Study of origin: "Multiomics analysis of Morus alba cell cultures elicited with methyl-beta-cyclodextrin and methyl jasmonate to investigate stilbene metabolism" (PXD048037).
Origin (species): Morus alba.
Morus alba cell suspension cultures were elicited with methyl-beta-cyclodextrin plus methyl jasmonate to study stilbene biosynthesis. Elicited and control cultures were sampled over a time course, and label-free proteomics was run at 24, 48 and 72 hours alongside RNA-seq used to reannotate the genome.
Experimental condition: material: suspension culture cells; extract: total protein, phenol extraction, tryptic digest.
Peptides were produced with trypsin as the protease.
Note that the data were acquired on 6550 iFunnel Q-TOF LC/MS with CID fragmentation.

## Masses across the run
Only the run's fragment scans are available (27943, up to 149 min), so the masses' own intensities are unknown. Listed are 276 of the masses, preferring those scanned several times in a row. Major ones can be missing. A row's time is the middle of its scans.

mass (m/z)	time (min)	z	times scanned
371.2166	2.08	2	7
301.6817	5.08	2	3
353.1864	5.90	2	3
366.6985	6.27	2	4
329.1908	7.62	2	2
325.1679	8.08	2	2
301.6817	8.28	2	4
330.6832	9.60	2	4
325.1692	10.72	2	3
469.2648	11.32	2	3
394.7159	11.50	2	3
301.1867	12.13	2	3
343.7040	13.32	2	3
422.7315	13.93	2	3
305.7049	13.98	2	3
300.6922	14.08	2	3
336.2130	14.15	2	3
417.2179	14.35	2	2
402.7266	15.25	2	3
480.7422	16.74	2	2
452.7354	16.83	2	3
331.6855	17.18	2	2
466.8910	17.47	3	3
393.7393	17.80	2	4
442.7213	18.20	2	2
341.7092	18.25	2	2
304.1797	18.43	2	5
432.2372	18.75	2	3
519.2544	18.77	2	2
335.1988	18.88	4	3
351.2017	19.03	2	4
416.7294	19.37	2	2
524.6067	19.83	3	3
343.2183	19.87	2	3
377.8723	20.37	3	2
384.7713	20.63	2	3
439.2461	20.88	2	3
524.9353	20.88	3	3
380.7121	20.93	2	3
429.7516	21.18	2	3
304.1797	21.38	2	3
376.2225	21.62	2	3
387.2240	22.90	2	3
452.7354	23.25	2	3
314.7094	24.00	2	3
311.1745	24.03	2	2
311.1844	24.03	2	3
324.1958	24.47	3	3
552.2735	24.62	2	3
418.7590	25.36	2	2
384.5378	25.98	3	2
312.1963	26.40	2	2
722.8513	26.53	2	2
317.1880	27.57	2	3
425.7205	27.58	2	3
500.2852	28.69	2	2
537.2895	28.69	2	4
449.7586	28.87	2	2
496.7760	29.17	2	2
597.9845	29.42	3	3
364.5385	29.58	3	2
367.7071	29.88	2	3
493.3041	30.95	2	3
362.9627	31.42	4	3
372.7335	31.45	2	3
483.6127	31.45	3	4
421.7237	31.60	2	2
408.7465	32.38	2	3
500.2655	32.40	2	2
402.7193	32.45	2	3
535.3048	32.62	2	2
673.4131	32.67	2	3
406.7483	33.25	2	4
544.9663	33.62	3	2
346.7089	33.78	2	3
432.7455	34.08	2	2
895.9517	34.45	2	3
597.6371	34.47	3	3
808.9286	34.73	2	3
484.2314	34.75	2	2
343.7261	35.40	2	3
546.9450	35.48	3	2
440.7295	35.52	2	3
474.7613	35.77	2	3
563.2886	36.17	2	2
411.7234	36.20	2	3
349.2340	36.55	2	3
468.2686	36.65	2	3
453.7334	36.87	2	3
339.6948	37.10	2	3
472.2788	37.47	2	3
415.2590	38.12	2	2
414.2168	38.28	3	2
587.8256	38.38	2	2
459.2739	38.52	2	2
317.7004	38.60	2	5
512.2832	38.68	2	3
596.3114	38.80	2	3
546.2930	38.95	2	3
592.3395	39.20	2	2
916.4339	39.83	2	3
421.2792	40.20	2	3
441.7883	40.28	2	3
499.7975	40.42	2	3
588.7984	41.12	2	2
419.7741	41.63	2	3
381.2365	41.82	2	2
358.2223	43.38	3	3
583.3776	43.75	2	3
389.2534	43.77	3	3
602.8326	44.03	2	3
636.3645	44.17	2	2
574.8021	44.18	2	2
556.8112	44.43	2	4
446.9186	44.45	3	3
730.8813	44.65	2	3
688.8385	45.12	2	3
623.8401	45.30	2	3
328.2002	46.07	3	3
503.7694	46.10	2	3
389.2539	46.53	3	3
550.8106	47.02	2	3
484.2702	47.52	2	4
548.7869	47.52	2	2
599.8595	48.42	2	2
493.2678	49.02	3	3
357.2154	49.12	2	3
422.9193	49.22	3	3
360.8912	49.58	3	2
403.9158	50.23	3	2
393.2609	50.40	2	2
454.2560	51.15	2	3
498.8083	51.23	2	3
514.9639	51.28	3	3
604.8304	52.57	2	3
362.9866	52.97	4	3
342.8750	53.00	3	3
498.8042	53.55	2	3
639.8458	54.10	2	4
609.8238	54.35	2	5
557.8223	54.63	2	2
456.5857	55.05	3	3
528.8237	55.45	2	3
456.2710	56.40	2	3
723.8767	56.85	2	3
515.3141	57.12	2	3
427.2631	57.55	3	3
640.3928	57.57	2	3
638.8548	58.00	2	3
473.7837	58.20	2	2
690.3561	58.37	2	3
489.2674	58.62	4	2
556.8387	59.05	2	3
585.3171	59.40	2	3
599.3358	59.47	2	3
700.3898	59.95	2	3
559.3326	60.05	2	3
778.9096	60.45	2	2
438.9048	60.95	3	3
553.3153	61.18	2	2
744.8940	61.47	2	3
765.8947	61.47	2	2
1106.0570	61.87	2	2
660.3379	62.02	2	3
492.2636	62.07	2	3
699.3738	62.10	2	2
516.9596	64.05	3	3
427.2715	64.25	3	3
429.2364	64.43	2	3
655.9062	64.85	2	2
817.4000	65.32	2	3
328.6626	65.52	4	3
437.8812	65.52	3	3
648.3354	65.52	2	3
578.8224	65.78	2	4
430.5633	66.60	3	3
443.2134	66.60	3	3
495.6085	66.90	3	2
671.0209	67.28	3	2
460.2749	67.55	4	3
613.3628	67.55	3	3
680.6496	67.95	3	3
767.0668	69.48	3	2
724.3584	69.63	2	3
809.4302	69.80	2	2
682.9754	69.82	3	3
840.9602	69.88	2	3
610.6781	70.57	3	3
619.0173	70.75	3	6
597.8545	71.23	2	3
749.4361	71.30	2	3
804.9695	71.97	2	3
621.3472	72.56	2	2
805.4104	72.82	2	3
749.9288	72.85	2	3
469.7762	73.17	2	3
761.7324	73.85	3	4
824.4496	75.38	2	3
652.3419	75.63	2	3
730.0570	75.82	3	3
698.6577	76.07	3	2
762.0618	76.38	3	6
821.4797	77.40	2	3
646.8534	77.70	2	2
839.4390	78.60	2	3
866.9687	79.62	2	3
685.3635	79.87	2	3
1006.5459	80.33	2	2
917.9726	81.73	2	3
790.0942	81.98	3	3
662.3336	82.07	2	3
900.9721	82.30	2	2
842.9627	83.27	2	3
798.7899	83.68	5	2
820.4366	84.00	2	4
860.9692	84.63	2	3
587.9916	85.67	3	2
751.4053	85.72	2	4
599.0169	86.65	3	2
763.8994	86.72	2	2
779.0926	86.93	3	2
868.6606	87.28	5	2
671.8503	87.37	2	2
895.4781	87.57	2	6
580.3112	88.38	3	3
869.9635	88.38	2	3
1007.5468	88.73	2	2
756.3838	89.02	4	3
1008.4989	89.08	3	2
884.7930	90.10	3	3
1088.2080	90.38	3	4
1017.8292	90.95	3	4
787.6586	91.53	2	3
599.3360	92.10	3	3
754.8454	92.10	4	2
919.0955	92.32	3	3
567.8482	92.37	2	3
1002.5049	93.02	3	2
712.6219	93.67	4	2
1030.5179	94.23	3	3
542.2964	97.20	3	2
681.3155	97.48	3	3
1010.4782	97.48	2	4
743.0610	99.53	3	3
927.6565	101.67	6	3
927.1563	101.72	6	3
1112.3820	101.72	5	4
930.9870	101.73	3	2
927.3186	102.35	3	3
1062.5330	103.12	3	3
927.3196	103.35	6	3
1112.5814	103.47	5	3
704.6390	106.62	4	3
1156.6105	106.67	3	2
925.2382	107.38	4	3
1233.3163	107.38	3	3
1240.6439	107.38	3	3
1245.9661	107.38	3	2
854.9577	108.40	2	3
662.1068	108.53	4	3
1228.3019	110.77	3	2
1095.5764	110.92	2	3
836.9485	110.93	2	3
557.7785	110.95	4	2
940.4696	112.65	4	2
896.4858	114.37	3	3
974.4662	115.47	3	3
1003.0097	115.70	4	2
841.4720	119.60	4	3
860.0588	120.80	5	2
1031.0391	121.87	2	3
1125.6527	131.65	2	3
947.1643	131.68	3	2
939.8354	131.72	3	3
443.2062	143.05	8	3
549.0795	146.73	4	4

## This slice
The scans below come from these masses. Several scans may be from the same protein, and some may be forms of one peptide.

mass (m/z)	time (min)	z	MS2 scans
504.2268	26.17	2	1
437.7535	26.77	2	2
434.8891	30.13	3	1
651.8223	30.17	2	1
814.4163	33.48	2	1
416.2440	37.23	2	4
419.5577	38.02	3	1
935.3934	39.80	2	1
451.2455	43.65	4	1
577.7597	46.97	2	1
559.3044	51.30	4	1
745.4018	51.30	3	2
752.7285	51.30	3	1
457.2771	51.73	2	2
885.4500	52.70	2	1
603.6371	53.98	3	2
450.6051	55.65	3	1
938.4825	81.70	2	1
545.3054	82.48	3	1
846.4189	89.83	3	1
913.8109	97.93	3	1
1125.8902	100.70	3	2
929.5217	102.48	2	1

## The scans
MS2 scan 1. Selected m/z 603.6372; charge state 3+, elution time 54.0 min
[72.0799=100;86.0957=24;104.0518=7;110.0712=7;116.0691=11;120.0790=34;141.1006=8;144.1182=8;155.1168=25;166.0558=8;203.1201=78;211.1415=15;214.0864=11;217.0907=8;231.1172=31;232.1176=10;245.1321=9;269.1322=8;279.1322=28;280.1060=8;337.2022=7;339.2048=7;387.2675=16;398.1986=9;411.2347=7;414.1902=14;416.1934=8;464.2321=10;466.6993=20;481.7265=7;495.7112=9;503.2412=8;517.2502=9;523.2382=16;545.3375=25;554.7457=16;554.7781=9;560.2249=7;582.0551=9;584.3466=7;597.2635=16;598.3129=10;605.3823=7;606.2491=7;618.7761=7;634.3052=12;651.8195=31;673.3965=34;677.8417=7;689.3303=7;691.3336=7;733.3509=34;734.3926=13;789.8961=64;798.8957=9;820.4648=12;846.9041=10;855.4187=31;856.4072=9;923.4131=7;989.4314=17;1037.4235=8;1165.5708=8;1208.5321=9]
Labelled peaks: 387.2675 y3, 545.3375 y5, 673.3965 y7, 337.2022 y7²⁺, 820.4648 y8, 1165.5708 y11, 651.8195 y12²⁺, 733.3509 y13²⁺, 789.8961 y14²⁺, 855.4187 y15²⁺, 231.1172 b2, 989.4314 b8, 584.3466 y6-H2O, 846.9041 y15-NH3²⁺, 203.1201 a2, 245.1321 int. ML, 72.0799 Imm-V, 86.0957 Imm-L/I, 104.0518 Imm-M, 110.0712 Imm-H, 120.0790 Imm-F
Ranked matches:
  VMLYHQGC(cam)FAGGTVLR | 0.99
From: Stilbene synthase 4 (STS4, A0A1B2LQU7, Morus notabilis)

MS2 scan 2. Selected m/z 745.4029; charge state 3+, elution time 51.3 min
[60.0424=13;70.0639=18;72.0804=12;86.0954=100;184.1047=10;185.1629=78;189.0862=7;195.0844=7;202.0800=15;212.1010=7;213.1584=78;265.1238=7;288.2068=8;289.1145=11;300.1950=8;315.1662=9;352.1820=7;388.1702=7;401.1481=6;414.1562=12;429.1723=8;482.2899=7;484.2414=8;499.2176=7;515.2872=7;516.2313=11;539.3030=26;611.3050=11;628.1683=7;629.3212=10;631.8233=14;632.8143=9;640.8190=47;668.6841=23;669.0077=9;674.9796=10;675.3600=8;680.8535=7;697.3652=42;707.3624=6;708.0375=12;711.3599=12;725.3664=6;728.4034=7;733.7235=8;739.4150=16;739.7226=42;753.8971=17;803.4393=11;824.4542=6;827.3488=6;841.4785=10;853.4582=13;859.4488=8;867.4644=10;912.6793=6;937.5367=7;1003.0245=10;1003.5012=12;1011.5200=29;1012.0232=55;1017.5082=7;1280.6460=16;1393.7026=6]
Labelled peaks: 288.2068 y2, 482.2899 y4, 539.3030 y5, 739.4150 y7, 853.4582 y8, 1280.6460 y12, 640.8190 y12²⁺, 1393.7026 y13, 697.3652 y13²⁺, 753.8971 y14²⁺, 803.4393 y15²⁺, 867.4644 y16²⁺, 1011.5200 y19²⁺, 213.1584 b2, 300.1950 b3, 629.3212 b6, 728.4034 b7, 841.4785 b8, 631.8233 y12-H2O²⁺, 1003.0245 y19-NH3²⁺, 484.2414 b5-NH3, 611.3050 b6-H2O, 711.3599 b7-NH3, 824.4542 b8-NH3, 937.5367 b9-NH3, 185.1629 a2, 739.7226 precursor-NH3³⁺, 202.0800 int. SN, 212.1010 int. PN, 289.1145 int. SNS, 315.1662 int. SQV, 70.0639 Imm-P, 72.0804 Imm-V, 86.0954 Imm-L/I, 1012.0232 y19²⁺ M+1
Ranked matches:
  LVSNSQVILPNSENTVGGHLR | 0.99
From: a variant or close relative of Stilbene synthase 4 (STS4, A0A1B2LQU7, Morus notabilis)

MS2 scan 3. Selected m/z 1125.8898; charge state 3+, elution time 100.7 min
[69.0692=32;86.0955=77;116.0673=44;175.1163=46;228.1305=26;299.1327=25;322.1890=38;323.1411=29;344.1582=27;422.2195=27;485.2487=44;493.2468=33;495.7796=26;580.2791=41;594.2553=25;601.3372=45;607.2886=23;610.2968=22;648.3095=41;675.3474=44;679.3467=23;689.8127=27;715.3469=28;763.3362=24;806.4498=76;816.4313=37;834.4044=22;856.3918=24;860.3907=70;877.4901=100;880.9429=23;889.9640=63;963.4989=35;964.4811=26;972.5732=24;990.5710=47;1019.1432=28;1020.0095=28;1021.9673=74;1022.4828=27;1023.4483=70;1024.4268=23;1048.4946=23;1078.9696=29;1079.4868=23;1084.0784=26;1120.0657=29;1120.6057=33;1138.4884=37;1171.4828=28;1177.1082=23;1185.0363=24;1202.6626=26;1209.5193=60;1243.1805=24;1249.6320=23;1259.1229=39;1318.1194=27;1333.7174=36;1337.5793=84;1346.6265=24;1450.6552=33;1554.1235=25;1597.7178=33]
Labelled peaks: -
Ranked matches: no reliable match

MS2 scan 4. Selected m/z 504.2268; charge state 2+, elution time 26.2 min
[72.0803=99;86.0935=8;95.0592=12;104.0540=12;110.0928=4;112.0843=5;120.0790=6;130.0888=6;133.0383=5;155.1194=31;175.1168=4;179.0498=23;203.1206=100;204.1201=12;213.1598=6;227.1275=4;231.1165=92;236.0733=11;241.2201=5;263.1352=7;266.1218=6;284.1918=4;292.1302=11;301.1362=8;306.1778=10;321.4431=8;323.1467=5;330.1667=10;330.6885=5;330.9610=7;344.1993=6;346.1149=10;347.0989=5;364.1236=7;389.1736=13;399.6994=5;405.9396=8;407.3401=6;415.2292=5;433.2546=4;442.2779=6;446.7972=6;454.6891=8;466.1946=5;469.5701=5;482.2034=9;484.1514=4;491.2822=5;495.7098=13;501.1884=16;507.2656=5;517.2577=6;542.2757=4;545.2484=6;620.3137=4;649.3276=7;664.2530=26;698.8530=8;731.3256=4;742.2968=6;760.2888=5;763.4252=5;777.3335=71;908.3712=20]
Relative to scan 1, the neutral mass is about 801.45 Da lighter. The peaks in common include scan 1's b2. Shifted by that mass, divided by the ion's charge: that scan's y11 to 364.1236 (y3 here), y14²⁺ to 389.1736 (y6²⁺ here), y15²⁺ to 454.6891 (y7²⁺ here).
Labelled peaks: 179.0498 y1, 236.0733 y2, 364.1236 y3, 501.1884 y4, 664.2530 y5, 777.3335 y6, 389.1736 y6²⁺, 908.3712 y7, 454.6891 y7²⁺, 231.1165 b2, 344.1993 b3, 507.2656 b4, 347.0989 y3-NH3, 484.1514 y4-NH3, 203.1206 a2, 495.7098 precursor-NH3²⁺, 323.1467 int. HQG, 542.2757 int. LYHQ, 72.0803 Imm-V, 86.0935 Imm-L/I, 104.0540 Imm-M
Ranked matches:
  VMLYHQGC(cam) | 0.99
From: Stilbene synthase 4 (STS4, A0A1B2LQU7, Morus notabilis)

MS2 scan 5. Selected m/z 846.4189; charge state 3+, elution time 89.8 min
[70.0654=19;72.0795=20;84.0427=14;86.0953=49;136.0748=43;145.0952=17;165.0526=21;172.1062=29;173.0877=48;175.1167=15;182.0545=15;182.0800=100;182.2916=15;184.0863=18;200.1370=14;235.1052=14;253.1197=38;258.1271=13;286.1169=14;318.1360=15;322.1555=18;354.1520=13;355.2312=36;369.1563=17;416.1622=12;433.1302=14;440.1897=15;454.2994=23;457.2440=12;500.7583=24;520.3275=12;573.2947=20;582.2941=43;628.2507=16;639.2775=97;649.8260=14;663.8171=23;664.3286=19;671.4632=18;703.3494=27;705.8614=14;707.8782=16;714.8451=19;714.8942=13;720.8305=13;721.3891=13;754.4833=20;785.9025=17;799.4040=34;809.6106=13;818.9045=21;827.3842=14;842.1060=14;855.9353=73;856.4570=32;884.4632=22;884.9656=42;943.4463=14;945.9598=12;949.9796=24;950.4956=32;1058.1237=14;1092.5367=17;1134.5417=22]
Labelled peaks: 182.0800 y1, 253.1197 y2, 639.2775 y6, 703.3494 b6, 457.2440 b8²⁺, 500.7583 b9²⁺, 582.2941 b10²⁺, 663.8171 b11²⁺, 799.4040 b14²⁺, 855.9353 b15²⁺, 884.4632 b16²⁺, 949.9796 b17²⁺, 1092.5367 b20²⁺, 235.1052 y2-H2O, 573.2947 b10-H2O²⁺, 70.0654 Imm-P, 72.0795 Imm-V, 86.0953 Imm-L/I, 136.0748 Imm-Y, 884.9656 b16²⁺ M+1
Ranked matches:
  IHHTDVPLSYYTGILGMPGMTAY | 0.90
From: NADP-dependent alkenal double bond reductase P2 (L484_020362, W9S476, Morus notabilis)

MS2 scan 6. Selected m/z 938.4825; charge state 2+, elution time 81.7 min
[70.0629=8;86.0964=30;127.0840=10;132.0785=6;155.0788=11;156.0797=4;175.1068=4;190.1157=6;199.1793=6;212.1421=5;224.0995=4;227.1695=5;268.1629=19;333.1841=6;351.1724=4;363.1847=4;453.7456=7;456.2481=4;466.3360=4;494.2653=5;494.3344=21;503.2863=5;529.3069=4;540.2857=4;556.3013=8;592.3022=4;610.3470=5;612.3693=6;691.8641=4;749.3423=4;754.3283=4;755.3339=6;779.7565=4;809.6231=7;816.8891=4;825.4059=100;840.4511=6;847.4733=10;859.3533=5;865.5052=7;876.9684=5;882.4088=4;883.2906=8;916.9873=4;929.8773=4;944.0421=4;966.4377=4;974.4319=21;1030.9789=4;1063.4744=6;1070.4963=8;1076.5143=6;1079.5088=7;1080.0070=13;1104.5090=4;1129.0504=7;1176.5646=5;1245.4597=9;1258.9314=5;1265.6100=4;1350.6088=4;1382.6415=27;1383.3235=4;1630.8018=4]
Labelled peaks: 363.1847 y3, 1382.6415 y12, 825.4059 y15²⁺, 494.3344 b5, 816.8891 y15-NH3²⁺, 199.1793 a2, 466.3360 a5, 70.0629 Imm-P, 86.0964 Imm-L/I
Ranked matches:
  LLPGLPEEMGVTYLDTK | 0.60
From: UDP-glycosyltransferase 73C2 (L484_022840, W9STY4, Morus notabilis), if the peptide is right

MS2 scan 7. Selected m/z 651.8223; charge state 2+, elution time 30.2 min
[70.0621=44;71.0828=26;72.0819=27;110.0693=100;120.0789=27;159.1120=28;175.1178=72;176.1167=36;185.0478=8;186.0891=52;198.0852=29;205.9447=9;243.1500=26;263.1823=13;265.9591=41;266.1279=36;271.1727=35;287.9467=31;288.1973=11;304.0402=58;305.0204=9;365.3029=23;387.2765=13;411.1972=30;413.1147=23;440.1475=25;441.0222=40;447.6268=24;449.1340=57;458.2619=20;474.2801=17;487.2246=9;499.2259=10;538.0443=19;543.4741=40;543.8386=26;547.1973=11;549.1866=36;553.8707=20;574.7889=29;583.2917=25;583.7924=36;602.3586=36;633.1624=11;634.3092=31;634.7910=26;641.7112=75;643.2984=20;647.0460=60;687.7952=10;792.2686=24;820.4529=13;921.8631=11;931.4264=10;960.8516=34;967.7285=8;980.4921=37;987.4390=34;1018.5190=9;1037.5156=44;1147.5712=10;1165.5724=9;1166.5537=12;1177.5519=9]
Relative to scan 1, the neutral mass is about 506.26 Da lighter. Shared peaks include scan 1's y3, y8 and y11.
Labelled peaks: 175.1178 y1, 288.1973 y2, 387.2765 y3, 602.3586 y6, 820.4529 y8, 980.4921 y9, 1037.5156 y10, 1165.5724 y11, 583.2917 y11²⁺, 266.1279 b2, 271.1727 y2-NH3, 1147.5712 y11-H2O, 643.2984 precursor-NH3²⁺, 72.0819 Imm-V, 110.0693 Imm-H, 120.0789 Imm-F, 583.7924 y11²⁺ M+1
Ranked matches:
  HQGC(cam)FAGGTVLR | 0.99
From: Stilbene synthase 4 (STS4, A0A1B2LQU7, Morus notabilis)

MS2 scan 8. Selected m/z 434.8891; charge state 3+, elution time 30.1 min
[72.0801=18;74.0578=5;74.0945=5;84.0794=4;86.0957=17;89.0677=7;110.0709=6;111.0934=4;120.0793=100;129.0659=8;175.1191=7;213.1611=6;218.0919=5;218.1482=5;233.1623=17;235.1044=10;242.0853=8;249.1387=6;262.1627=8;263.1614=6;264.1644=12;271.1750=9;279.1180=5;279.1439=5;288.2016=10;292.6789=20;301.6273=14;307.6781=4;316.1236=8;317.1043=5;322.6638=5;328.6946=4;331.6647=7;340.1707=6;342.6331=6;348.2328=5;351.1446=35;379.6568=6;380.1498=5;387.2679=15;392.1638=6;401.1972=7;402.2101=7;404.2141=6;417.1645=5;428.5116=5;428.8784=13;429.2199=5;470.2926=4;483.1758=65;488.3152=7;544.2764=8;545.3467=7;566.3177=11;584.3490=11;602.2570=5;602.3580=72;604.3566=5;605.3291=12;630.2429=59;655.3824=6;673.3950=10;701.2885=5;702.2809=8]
Same neutral mass as scan 7, in a different charge state and at about the same time. The peaks in common include scan 7's y1, y2, y3 and y6.
Labelled peaks: 175.1191 y1, 288.2016 y2, 387.2679 y3, 488.3152 y4, 545.3467 y5, 602.3580 y6, 673.3950 y7, 483.1758 b4, 630.2429 b5, 701.2885 b6, 351.1446 b6²⁺, 379.6568 b7²⁺, 271.1750 y2-NH3, 264.1644 y5-H2O²⁺, 584.3490 y6-H2O, 292.6789 y6-H2O²⁺, 655.3824 y7-H2O, 328.6946 y7-NH3²⁺, 342.6331 b6-NH3²⁺, 428.8784 precursor-H2O³⁺, 129.0659 int. AG, 213.1611 int. VL, 72.0801 Imm-V, 86.0957 Imm-L/I, 110.0709 Imm-H, 120.0793 Imm-F
Ranked matches:
  HQGC(cam)FAGGTVLR | 0.90
From: Stilbene synthase 4 (STS4, A0A1B2LQU7, Morus notabilis)

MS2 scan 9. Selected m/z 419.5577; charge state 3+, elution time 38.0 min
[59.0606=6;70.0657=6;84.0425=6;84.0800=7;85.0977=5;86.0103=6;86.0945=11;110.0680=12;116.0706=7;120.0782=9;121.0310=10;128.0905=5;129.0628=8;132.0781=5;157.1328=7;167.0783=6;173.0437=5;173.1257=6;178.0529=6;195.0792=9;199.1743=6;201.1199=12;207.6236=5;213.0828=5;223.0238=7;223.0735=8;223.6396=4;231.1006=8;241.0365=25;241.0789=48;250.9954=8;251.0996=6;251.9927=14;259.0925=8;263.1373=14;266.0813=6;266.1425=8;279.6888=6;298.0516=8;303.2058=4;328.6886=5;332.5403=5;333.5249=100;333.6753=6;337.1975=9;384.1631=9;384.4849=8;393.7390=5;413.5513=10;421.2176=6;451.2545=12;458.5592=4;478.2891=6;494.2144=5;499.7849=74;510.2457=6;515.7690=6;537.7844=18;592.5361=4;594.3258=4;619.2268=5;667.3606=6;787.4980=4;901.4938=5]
Labelled peaks: 303.2058 y2, 279.6888 y5²⁺, 337.1975 y6²⁺, 393.7390 y7²⁺, 901.4938 y8, 451.2545 y8²⁺, 499.7849 y9²⁺, 333.5249 y9³⁺, 259.0925 b2, 328.6886 y6-NH3²⁺, 241.0789 b2-H2O, 231.1006 a2, 413.5513 precursor-H2O³⁺, 70.0657 Imm-P, 84.0425 Imm-E-H2O, 84.0800 Imm-K-NH3, 86.0945 Imm-L/I
Ranked matches:
  EEPDLDAALKR | 0.90
From: a variant or close relative of NADP-dependent alkenal double bond reductase P2 (L484_020362, W9S476, Morus notabilis)

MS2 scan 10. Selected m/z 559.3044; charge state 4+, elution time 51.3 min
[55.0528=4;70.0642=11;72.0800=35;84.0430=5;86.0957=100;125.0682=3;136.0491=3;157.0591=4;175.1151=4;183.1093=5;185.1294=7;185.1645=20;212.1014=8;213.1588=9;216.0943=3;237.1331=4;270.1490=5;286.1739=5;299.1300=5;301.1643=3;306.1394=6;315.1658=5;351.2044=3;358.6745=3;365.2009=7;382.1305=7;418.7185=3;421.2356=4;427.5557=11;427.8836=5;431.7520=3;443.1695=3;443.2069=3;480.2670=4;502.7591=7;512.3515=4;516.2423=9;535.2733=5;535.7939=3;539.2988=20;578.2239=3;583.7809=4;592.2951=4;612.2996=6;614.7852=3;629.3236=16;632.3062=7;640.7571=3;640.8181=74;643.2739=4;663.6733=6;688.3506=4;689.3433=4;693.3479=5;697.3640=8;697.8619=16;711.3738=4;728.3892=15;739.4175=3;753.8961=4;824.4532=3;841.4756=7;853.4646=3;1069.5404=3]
Same neutral mass as scan 2, at another charge and at about the same time. The peaks in common include that scan's b7, b8, y5, y7, y8, y12²⁺, y13²⁺ and y14²⁺.
Labelled peaks: 539.2988 y5, 739.4175 y7, 853.4646 y8, 1069.5404 y10, 535.2733 y10²⁺, 592.2951 y11²⁺, 640.8181 y12²⁺, 427.5557 y12³⁺, 697.3640 y13²⁺, 753.8961 y14²⁺, 213.1588 b2, 629.3236 b6, 728.3892 b7, 841.4756 b8, 418.7185 y8-NH3²⁺, 583.7809 y11-NH3²⁺, 632.3062 y12-NH3²⁺, 688.3506 y13-H2O²⁺, 612.2996 b6-NH3, 711.3738 b7-NH3, 824.4532 b8-NH3, 185.1645 a2, 212.1014 int. PN, 315.1658 int. SQV, 70.0642 Imm-P, 72.0800 Imm-V, 84.0430 Imm-E-H2O, 86.0957 Imm-L/I
Ranked matches:
  LVSNSQVILPNSENTVGGHLR | 0.99
From: a variant or close relative of Stilbene synthase 4 (STS4, A0A1B2LQU7, Morus notabilis)

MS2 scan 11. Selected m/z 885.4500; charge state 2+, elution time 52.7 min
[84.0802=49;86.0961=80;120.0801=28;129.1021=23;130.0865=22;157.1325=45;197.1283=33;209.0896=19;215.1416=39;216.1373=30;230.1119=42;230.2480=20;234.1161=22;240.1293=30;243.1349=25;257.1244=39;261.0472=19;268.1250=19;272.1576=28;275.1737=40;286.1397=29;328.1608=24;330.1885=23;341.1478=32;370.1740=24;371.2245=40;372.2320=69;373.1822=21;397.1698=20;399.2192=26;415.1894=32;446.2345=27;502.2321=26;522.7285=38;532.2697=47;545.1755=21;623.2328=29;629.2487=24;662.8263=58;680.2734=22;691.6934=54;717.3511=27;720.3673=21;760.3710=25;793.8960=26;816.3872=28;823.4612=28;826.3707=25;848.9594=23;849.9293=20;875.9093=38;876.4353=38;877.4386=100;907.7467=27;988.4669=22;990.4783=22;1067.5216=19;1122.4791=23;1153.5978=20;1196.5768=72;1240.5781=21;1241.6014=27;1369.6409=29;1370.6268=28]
Labelled peaks: 823.4612 y7, 1067.5216 y9, 1196.5768 y10, 662.8263 y11²⁺, 849.9293 y14²⁺, 446.2345 b4, 157.1325 a2, 876.4353 precursor-H2O²⁺, 84.0802 Imm-K-NH3, 86.0961 Imm-L/I, 120.0801 Imm-F
Ranked matches:
  AIFNKEEDIGTYTIR | 0.90
From: NmrA-like domain-containing protein (L484_018564, W9QRT5, Morus notabilis)

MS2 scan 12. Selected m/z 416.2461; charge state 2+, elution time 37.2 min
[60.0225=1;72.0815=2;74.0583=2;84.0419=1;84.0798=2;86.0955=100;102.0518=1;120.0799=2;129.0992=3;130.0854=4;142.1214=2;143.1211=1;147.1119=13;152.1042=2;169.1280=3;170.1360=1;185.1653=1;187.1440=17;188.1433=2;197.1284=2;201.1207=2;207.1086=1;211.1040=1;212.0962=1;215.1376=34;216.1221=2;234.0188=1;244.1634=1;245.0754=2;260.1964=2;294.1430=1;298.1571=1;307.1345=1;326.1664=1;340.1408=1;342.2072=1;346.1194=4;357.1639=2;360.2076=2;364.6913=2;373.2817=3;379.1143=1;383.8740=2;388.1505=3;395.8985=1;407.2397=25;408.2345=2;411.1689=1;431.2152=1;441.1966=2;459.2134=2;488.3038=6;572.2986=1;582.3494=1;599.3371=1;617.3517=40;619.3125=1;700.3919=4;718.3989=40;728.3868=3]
Labelled peaks: 147.1119 y1, 260.1964 y2, 373.2817 y3, 488.3038 y4, 617.3517 y5, 718.3989 y6, 215.1376 b2, 459.2134 b4, 572.2986 b5, 130.0854 y1-NH3, 599.3371 y5-H2O, 700.3919 y6-H2O, 197.1284 b2-H2O, 326.1664 b3-H2O, 441.1966 b4-H2O, 187.1440 a2, 431.2152 a4, 407.2397 precursor-H2O²⁺, 245.0754 int. ED, 84.0798 Imm-K-NH3, 86.0955 Imm-L/I
Ranked matches:
  LTEDILK | 0.99
From: Stilbene synthase 4 (STS4, A0A1B2LQU7, Morus notabilis)

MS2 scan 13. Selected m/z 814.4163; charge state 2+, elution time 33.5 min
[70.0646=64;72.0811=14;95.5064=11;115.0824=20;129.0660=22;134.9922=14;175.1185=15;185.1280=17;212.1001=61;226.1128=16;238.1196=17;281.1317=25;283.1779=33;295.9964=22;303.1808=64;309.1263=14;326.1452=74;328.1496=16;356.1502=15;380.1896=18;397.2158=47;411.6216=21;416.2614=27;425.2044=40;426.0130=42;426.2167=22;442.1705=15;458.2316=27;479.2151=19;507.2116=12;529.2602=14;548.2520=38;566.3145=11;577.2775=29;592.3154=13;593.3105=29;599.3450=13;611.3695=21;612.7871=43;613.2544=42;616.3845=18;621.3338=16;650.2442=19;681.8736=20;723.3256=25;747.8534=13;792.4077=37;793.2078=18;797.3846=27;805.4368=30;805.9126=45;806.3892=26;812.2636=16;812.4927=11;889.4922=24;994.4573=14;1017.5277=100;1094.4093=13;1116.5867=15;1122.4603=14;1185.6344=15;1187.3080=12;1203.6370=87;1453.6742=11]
Labelled peaks: 175.1185 y1, 303.1808 y2, 416.2614 y3, 616.3845 y5, 1017.5277 y9, 1116.5867 y10, 1203.6370 y11, 212.1001 b2, 326.1452 b3, 797.3846 b8, 599.3450 y5-NH3, 1185.6344 y11-H2O, 593.3105 b6-H2O, 723.3256 b7-NH3, 994.4573 b10-H2O, 805.9126 precursor-NH3²⁺, 70.0646 Imm-P, 72.0811 Imm-V
Ranked matches:
  PNNVSVEGSQTVIQR | 0.90
From: Stilbene synthase 4 (STS4, A0A1B2LQU7, Morus notabilis)

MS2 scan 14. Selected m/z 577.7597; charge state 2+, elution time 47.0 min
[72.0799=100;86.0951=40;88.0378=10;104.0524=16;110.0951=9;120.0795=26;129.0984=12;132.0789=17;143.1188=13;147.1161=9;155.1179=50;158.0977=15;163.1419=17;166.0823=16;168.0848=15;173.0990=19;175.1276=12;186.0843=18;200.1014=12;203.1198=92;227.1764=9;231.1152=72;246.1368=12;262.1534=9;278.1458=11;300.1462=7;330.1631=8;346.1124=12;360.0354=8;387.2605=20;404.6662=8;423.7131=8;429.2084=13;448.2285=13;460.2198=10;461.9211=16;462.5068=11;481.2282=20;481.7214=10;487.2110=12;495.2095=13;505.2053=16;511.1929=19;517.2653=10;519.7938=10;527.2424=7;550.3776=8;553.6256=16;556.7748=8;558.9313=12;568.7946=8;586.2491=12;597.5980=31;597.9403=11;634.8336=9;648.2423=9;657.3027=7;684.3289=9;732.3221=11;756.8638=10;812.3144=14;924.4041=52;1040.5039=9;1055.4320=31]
Labelled peaks: 511.1929 y4, 924.4041 y7, 1055.4320 y8, 231.1152 b2, 203.1198 a2, 72.0799 Imm-V, 86.0951 Imm-L/I, 104.0524 Imm-M, 120.0795 Imm-F
Ranked matches:
  VMLYHQGC(cam)F | 0.30
From: Stilbene synthase 4 (STS4, A0A1B2LQU7, Morus notabilis), if the peptide is right

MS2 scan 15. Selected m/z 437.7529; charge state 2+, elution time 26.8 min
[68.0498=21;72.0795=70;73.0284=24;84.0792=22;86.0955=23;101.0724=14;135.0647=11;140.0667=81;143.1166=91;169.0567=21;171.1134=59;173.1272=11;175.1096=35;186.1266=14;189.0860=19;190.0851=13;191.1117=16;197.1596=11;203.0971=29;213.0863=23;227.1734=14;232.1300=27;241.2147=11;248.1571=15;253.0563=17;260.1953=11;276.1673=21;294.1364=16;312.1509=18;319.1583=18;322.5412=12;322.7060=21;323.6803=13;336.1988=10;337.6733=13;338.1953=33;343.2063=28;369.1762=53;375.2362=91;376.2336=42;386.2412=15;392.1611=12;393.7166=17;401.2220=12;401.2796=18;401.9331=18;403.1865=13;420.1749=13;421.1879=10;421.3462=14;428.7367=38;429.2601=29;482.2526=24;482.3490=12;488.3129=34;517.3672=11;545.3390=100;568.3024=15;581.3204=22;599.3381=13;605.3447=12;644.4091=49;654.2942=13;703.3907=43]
Labelled peaks: 276.1673 y2, 375.2362 y3, 488.3129 y4, 545.3390 y5, 644.4091 y6, 322.7060 y6²⁺, 599.3381 b6, 213.0863 b2-H2O, 312.1509 b3-H2O, 369.1762 b4-H2O, 482.2526 b5-H2O, 581.3204 b6-H2O, 72.0795 Imm-V, 86.0955 Imm-L/I
Ranked matches:
  ETVGLVTR | 0.99
From: Protein XAP5 CIRCADIAN TIMEKEEPER (L484_024953, W9QVE1, Morus notabilis)

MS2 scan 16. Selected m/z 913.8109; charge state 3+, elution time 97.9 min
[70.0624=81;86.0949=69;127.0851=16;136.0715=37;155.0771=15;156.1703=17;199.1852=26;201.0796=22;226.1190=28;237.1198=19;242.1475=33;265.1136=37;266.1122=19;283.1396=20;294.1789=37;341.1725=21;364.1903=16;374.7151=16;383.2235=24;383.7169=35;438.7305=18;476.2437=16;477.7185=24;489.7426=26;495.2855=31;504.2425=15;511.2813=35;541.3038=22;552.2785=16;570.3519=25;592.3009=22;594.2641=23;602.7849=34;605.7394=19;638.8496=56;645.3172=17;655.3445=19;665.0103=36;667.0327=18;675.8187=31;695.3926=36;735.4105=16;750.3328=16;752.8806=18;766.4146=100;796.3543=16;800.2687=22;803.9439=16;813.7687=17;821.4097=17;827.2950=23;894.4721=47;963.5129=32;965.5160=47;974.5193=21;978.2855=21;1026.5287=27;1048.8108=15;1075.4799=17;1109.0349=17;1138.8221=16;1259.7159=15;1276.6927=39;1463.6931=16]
Labelled peaks: 541.3038 y5, 766.4146 y8, 383.7169 y8²⁺, 894.4721 y9, 965.5160 y10, 1276.6927 y13, 638.8496 y13²⁺, 695.3926 y14²⁺, 265.1136 b2, 364.1903 b3, 1463.6931 b13, 438.7305 y9-H2O²⁺, 237.1198 a2, 226.1190 int. PGA, 283.1396 int. QPG, 383.2235 int. PTLA, 511.2813 int. PTLAQ, 70.0624 Imm-P, 86.0949 Imm-L/I
Ranked matches:
  TYVSSNLFAGYFLPTLAQPGATAPPR | 0.90
From: NmrA-like domain-containing protein (L484_018564, W9QRT5, Morus notabilis)

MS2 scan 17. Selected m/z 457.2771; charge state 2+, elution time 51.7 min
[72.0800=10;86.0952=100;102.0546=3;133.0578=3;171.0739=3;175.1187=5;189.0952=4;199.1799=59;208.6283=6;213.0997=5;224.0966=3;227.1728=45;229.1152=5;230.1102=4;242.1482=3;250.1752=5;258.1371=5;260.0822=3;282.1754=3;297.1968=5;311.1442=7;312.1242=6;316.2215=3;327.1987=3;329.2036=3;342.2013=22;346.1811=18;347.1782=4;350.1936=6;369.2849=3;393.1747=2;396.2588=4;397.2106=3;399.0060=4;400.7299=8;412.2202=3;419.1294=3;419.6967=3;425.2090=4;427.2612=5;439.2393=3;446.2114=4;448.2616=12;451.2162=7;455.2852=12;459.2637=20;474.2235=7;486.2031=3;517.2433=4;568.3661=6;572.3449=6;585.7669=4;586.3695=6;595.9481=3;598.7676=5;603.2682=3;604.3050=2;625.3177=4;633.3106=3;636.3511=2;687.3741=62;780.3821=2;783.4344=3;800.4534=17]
Labelled peaks: 175.1187 y1, 346.1811 y3, 459.2637 y4, 572.3449 y5, 687.3741 y6, 800.4534 y7, 400.7299 y7²⁺, 227.1728 b2, 342.2013 b3, 455.2852 b4, 568.3661 b5, 783.4344 y7-NH3, 199.1799 a2, 448.2616 precursor-H2O²⁺, 229.1152 int. LD, 86.0952 Imm-L/I
Ranked matches:
  ILDLIGNR | 0.99
From: DNA-damage-repair/toleration protein (L484_007962, W9R010, Morus notabilis)

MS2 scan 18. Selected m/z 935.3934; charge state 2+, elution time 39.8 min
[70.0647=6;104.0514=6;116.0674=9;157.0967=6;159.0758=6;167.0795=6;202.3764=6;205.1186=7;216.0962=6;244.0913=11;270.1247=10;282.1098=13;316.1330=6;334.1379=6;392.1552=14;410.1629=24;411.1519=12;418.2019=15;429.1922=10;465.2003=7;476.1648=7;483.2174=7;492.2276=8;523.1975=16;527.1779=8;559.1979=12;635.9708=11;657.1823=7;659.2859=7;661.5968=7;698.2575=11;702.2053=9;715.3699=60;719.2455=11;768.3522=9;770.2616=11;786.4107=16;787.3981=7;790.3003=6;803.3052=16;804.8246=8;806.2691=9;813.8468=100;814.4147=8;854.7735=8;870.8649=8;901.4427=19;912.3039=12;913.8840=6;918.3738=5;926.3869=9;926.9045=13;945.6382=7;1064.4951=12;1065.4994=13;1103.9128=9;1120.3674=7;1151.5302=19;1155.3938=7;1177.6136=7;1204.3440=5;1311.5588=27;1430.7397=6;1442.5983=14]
Labelled peaks: 418.2019 y3, 715.3699 y6, 786.4107 y7, 901.4427 y8, 1064.4951 y9, 1151.5302 y10, 1311.5588 y11, 1442.5983 y12, 813.8468 y14²⁺, 870.8649 y15²⁺, 244.0913 b2, 719.2455 b6, 806.2691 b7, 1155.3938 b10, 410.1629 b4-H2O, 411.1519 b4-NH3, 216.0962 a2, 926.3869 precursor-H2O²⁺, 316.1330 int. PSM, 476.1648 int. PSMC(cam), 70.0647 Imm-P, 104.0514 Imm-M, 1065.4994 y9 M+1
Ranked matches:
  ENPSMC(cam)SYDAPSINER | 0.99
From: Stilbene synthase 4 (STS4, A0A1B2LQU7, Morus notabilis)

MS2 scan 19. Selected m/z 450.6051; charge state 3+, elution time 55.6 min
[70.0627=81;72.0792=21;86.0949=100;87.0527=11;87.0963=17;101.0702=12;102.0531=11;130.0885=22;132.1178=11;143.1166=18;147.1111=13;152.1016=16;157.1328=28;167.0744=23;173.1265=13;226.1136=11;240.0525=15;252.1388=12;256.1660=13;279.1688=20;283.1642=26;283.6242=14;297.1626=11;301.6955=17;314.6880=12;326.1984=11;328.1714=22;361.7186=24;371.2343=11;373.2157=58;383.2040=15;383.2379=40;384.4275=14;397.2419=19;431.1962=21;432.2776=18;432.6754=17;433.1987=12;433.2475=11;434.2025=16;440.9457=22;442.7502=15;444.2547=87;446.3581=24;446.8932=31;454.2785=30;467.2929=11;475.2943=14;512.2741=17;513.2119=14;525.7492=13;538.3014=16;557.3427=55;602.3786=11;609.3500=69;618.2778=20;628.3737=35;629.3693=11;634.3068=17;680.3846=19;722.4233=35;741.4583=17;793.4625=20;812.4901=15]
Labelled peaks: 444.2547 y4, 557.3427 y5, 279.1688 y5²⁺, 628.3737 y6, 314.6880 y6²⁺, 741.4583 y7, 371.2343 y7²⁺, 722.4233 b7, 793.4625 b8, 70.0627 Imm-P, 86.0949 Imm-L/I
Ranked matches:
  LINGPNLAIPTAR | 0.90
From: Uncharacterized protein (L484_020642, W9SJK4, Morus notabilis)

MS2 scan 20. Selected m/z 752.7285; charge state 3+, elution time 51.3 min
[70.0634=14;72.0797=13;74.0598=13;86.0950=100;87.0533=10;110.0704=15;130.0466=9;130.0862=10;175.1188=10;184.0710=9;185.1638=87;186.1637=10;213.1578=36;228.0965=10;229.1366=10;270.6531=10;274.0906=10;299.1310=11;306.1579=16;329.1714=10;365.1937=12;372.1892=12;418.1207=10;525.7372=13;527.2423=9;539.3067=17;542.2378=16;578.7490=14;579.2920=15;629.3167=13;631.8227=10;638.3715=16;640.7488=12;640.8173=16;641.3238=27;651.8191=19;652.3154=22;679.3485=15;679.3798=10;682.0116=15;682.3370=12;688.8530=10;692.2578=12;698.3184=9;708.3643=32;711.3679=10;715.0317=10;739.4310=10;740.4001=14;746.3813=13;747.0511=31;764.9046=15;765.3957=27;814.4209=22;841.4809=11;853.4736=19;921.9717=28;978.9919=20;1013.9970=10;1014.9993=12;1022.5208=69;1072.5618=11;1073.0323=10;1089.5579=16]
Compared with scan 10, the neutral mass is about 21.98 Da heavier. Shared peaks include that scan's b2, b6, b8, y5, y7 and y8. Moved by the same mass, divided by the ion's charge: scan 10's y12²⁺ to 651.8191, y13²⁺ to 708.3643.
Labelled peaks: 175.1188 y1, 539.3067 y5, 638.3715 y6, 739.4310 y7, 853.4736 y8, 651.8191 y12²⁺, 708.3643 y13²⁺, 764.9046 y14²⁺, 814.4209 y15²⁺, 921.9717 y17²⁺, 978.9919 y18²⁺, 1022.5208 y19²⁺, 682.0116 y19³⁺, 715.0317 y20³⁺, 213.1578 b2, 629.3167 b6, 841.4809 b8, 1013.9970 y19-NH3²⁺, 711.3679 b7-NH3, 185.1638 a2, 747.0511 precursor-NH3³⁺, 365.1937 int. GGHL, 372.1892 int. NTVG, 70.0634 Imm-P, 72.0797 Imm-V, 74.0598 Imm-T, 86.0950 Imm-L/I, 110.0704 Imm-H, 652.3154 y12²⁺ M+1
Ranked matches:
  LVSNSQVILPNSENTVGGHLR with a sodium ion in place of a proton (+21.982 Da) (unlocalised) | 0.90
From: a variant or close relative of Stilbene synthase 4 (STS4, A0A1B2LQU7, Morus notabilis)

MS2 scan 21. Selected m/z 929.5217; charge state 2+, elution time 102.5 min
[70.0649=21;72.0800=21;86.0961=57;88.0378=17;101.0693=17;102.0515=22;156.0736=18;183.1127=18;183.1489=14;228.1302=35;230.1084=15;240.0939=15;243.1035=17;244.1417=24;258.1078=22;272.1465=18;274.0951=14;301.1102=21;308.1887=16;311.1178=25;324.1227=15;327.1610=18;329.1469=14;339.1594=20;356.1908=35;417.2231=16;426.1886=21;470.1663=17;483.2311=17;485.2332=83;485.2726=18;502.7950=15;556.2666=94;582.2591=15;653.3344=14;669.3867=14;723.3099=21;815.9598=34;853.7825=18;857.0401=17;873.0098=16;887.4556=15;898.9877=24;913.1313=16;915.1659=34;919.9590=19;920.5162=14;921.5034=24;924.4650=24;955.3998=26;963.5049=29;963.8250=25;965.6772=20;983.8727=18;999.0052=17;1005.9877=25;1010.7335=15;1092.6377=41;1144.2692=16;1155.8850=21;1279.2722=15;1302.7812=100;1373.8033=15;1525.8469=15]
Labelled peaks: 156.0736 y1, 243.1035 y2, 669.3867 y6, 1092.6377 y10, 1302.7812 y12, 1373.8033 y13, 815.9598 y15²⁺, 228.1302 b2, 356.1908 b3, 485.2332 b4, 556.2666 b5, 653.3344 b6, 339.1594 b3-NH3, 920.5162 precursor-H2O²⁺, 70.0649 Imm-P, 72.0800 Imm-V, 86.0961 Imm-L/I, 101.0693 Imm-Q
Ranked matches:
  NIQEAPLPLNVILSISH | 0.75
From: NmrA-like domain-containing protein (L484_018564, W9QRT5, Morus notabilis), if the peptide is right

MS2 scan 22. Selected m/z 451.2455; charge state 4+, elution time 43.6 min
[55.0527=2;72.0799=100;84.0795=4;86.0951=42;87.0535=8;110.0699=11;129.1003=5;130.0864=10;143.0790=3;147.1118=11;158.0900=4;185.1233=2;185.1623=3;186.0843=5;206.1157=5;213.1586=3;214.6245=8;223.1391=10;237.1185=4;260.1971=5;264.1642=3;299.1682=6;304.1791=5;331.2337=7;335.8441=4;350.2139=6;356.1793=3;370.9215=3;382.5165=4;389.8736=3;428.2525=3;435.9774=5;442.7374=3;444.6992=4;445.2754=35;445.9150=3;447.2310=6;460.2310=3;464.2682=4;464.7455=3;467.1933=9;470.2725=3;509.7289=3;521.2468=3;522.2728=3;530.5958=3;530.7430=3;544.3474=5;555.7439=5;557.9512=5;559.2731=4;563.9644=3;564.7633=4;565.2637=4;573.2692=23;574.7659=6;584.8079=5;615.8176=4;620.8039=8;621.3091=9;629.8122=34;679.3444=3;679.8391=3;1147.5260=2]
Labelled peaks: 147.1118 y1, 260.1971 y2, 331.2337 y3, 445.2754 y4, 223.1391 y4²⁺, 544.3474 y5, 389.8736 y11³⁺, 530.5958 y15³⁺, 213.1586 b2, 350.2139 b3, 522.2728 b5, 573.2692 b11²⁺, 382.5165 b11³⁺, 629.8122 b12²⁺, 679.3444 b13²⁺, 129.1003 y1-H2O, 130.0864 y1-NH3, 428.2525 y4-NH3, 214.6245 y4-NH3²⁺, 264.1642 y5-NH3²⁺, 521.2468 b10-NH3²⁺, 564.7633 b11-NH3²⁺, 620.8039 b12-H2O²⁺, 621.3091 b12-NH3²⁺, 185.1623 a2, 299.1682 int. NAI, 72.0799 Imm-V, 84.0795 Imm-K-NH3, 86.0951 Imm-L/I, 110.0699 Imm-H, 565.2637 b11-NH3²⁺ M+1
Ranked matches:
  LVHGDLNDHGSLVNAIK | 0.99
From: NmrA-like domain-containing protein (L484_018564, W9QRT5, Morus notabilis)

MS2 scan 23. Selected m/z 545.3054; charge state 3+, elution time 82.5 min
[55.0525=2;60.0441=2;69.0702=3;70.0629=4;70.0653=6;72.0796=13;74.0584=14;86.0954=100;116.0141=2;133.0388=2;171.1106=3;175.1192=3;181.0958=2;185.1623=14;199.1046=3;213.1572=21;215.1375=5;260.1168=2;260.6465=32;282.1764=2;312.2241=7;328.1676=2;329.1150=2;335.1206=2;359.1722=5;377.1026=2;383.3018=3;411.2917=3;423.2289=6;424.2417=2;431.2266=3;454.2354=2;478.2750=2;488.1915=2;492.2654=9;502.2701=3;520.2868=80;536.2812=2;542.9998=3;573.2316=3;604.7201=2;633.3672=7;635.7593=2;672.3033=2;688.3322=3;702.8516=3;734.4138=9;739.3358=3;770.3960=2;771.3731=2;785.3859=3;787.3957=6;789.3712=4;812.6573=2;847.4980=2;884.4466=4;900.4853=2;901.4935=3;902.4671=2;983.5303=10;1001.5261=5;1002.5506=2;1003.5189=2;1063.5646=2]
Labelled peaks: 175.1192 y1, 423.2289 y3, 520.2868 y4, 260.6465 y4²⁺, 633.3672 y5, 734.4138 y6, 847.4980 y7, 1063.5646 y9, 213.1572 b2, 312.2241 b3, 411.2917 b4, 787.3957 b7, 900.4853 b8, 1001.5261 b9, 502.2701 y4-H2O, 702.8516 y12-NH3²⁺, 983.5303 b9-H2O, 185.1623 a2, 383.3018 a4, 171.1106 int. PT-CO, 181.0958 int. PT-H2O, 199.1046 int. PT, 215.1375 int. LT, 359.1722 int. VVC(cam), 60.0441 Imm-S, 70.0653 Imm-P, 72.0796 Imm-V, 74.0584 Imm-T, 86.0954 Imm-L/I
Ranked matches:
  VLVVC(cam)SELTIPTFR | 0.99
From: Stilbene synthase 4 (STS4, A0A1B2LQU7, Morus notabilis)

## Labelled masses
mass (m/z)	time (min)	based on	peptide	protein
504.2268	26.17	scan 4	VMLYHQGC(cam)	STS4
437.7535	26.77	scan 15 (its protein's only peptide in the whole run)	ETVGLVTR	Protein XAP5 CIRCADIAN TIMEKEEPER (W9QVE1) (rests on one peptide)
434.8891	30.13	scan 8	HQGC(cam)FAGGTVLR	STS4
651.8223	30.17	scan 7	HQGC(cam)FAGGTVLR	STS4
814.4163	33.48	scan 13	PNNVSVEGSQTVIQR	STS4
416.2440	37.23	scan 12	LTEDILK	STS4
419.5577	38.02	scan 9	EEPDLDAALKR	a variant or close relative of NADP-dependent alkenal double bond reductase P2 (W9S476)
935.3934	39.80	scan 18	ENPSMC(cam)SYDAPSINER	STS4
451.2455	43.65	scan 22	LVHGDLNDHGSLVNAIK	NmrA-like domain-containing protein (W9QRT5)
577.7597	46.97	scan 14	VMLYHQGC(cam)F (only a guess)	STS4, if the peptide is right
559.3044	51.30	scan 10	LVSNSQVILPNSENTVGGHLR	a variant or close relative of STS4
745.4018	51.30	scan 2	LVSNSQVILPNSENTVGGHLR	a variant or close relative of STS4
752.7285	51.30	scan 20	LVSNSQVILPNSENTVGGHLR with a sodium ion in place of a proton (+21.982 Da) (unlocalised)	a variant or close relative of STS4
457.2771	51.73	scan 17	ILDLIGNR	DNA-damage-repair/toleration protein (W9R010)
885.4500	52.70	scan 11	AIFNKEEDIGTYTIR	NmrA-like domain-containing protein (W9QRT5)
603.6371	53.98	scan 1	VMLYHQGC(cam)FAGGTVLR	STS4
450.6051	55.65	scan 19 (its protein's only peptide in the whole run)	LINGPNLAIPTAR	Uncharacterized protein (W9SJK4) (rests on one peptide)
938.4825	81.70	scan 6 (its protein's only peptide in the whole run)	LLPGLPEEMGVTYLDTK (uncertain)	UDP-glycosyltransferase 73C2 (W9STY4), if the peptide is right (rests on one peptide)
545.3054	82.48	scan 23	VLVVC(cam)SELTIPTFR	STS4
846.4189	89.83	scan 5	IHHTDVPLSYYTGILGMPGMTAY	NADP-dependent alkenal double bond reductase P2 (W9S476)
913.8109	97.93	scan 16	TYVSSNLFAGYFLPTLAQPGATAPPR	NmrA-like domain-containing protein (W9QRT5)
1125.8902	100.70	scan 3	unassigned	-
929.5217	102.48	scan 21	NIQEAPLPLNVILSISH (uncertain)	NmrA-like domain-containing protein (W9QRT5), if the peptide is right

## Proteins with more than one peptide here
- Scans 1, 2, 4, 7, 8, 10, 12, 13, 18, 20 and 23: 8 peptides of Stilbene synthase 4 (STS4, A0A1B2LQU7, Morus notabilis) or of its close relatives. Scan 14 may belong here too.
- Scans 5 and 9: 2 peptides of NADP-dependent alkenal double bond reductase P2 (L484_020362, W9S476, Morus notabilis) or of its close relatives.
- Scans 11, 16 and 22: 3 peptides of NmrA-like domain-containing protein (L484_018564, W9QRT5, Morus notabilis). These scans cover residues 161-177, 250-275 and 288-302 of its 410 residues. Scan 21 may belong here too.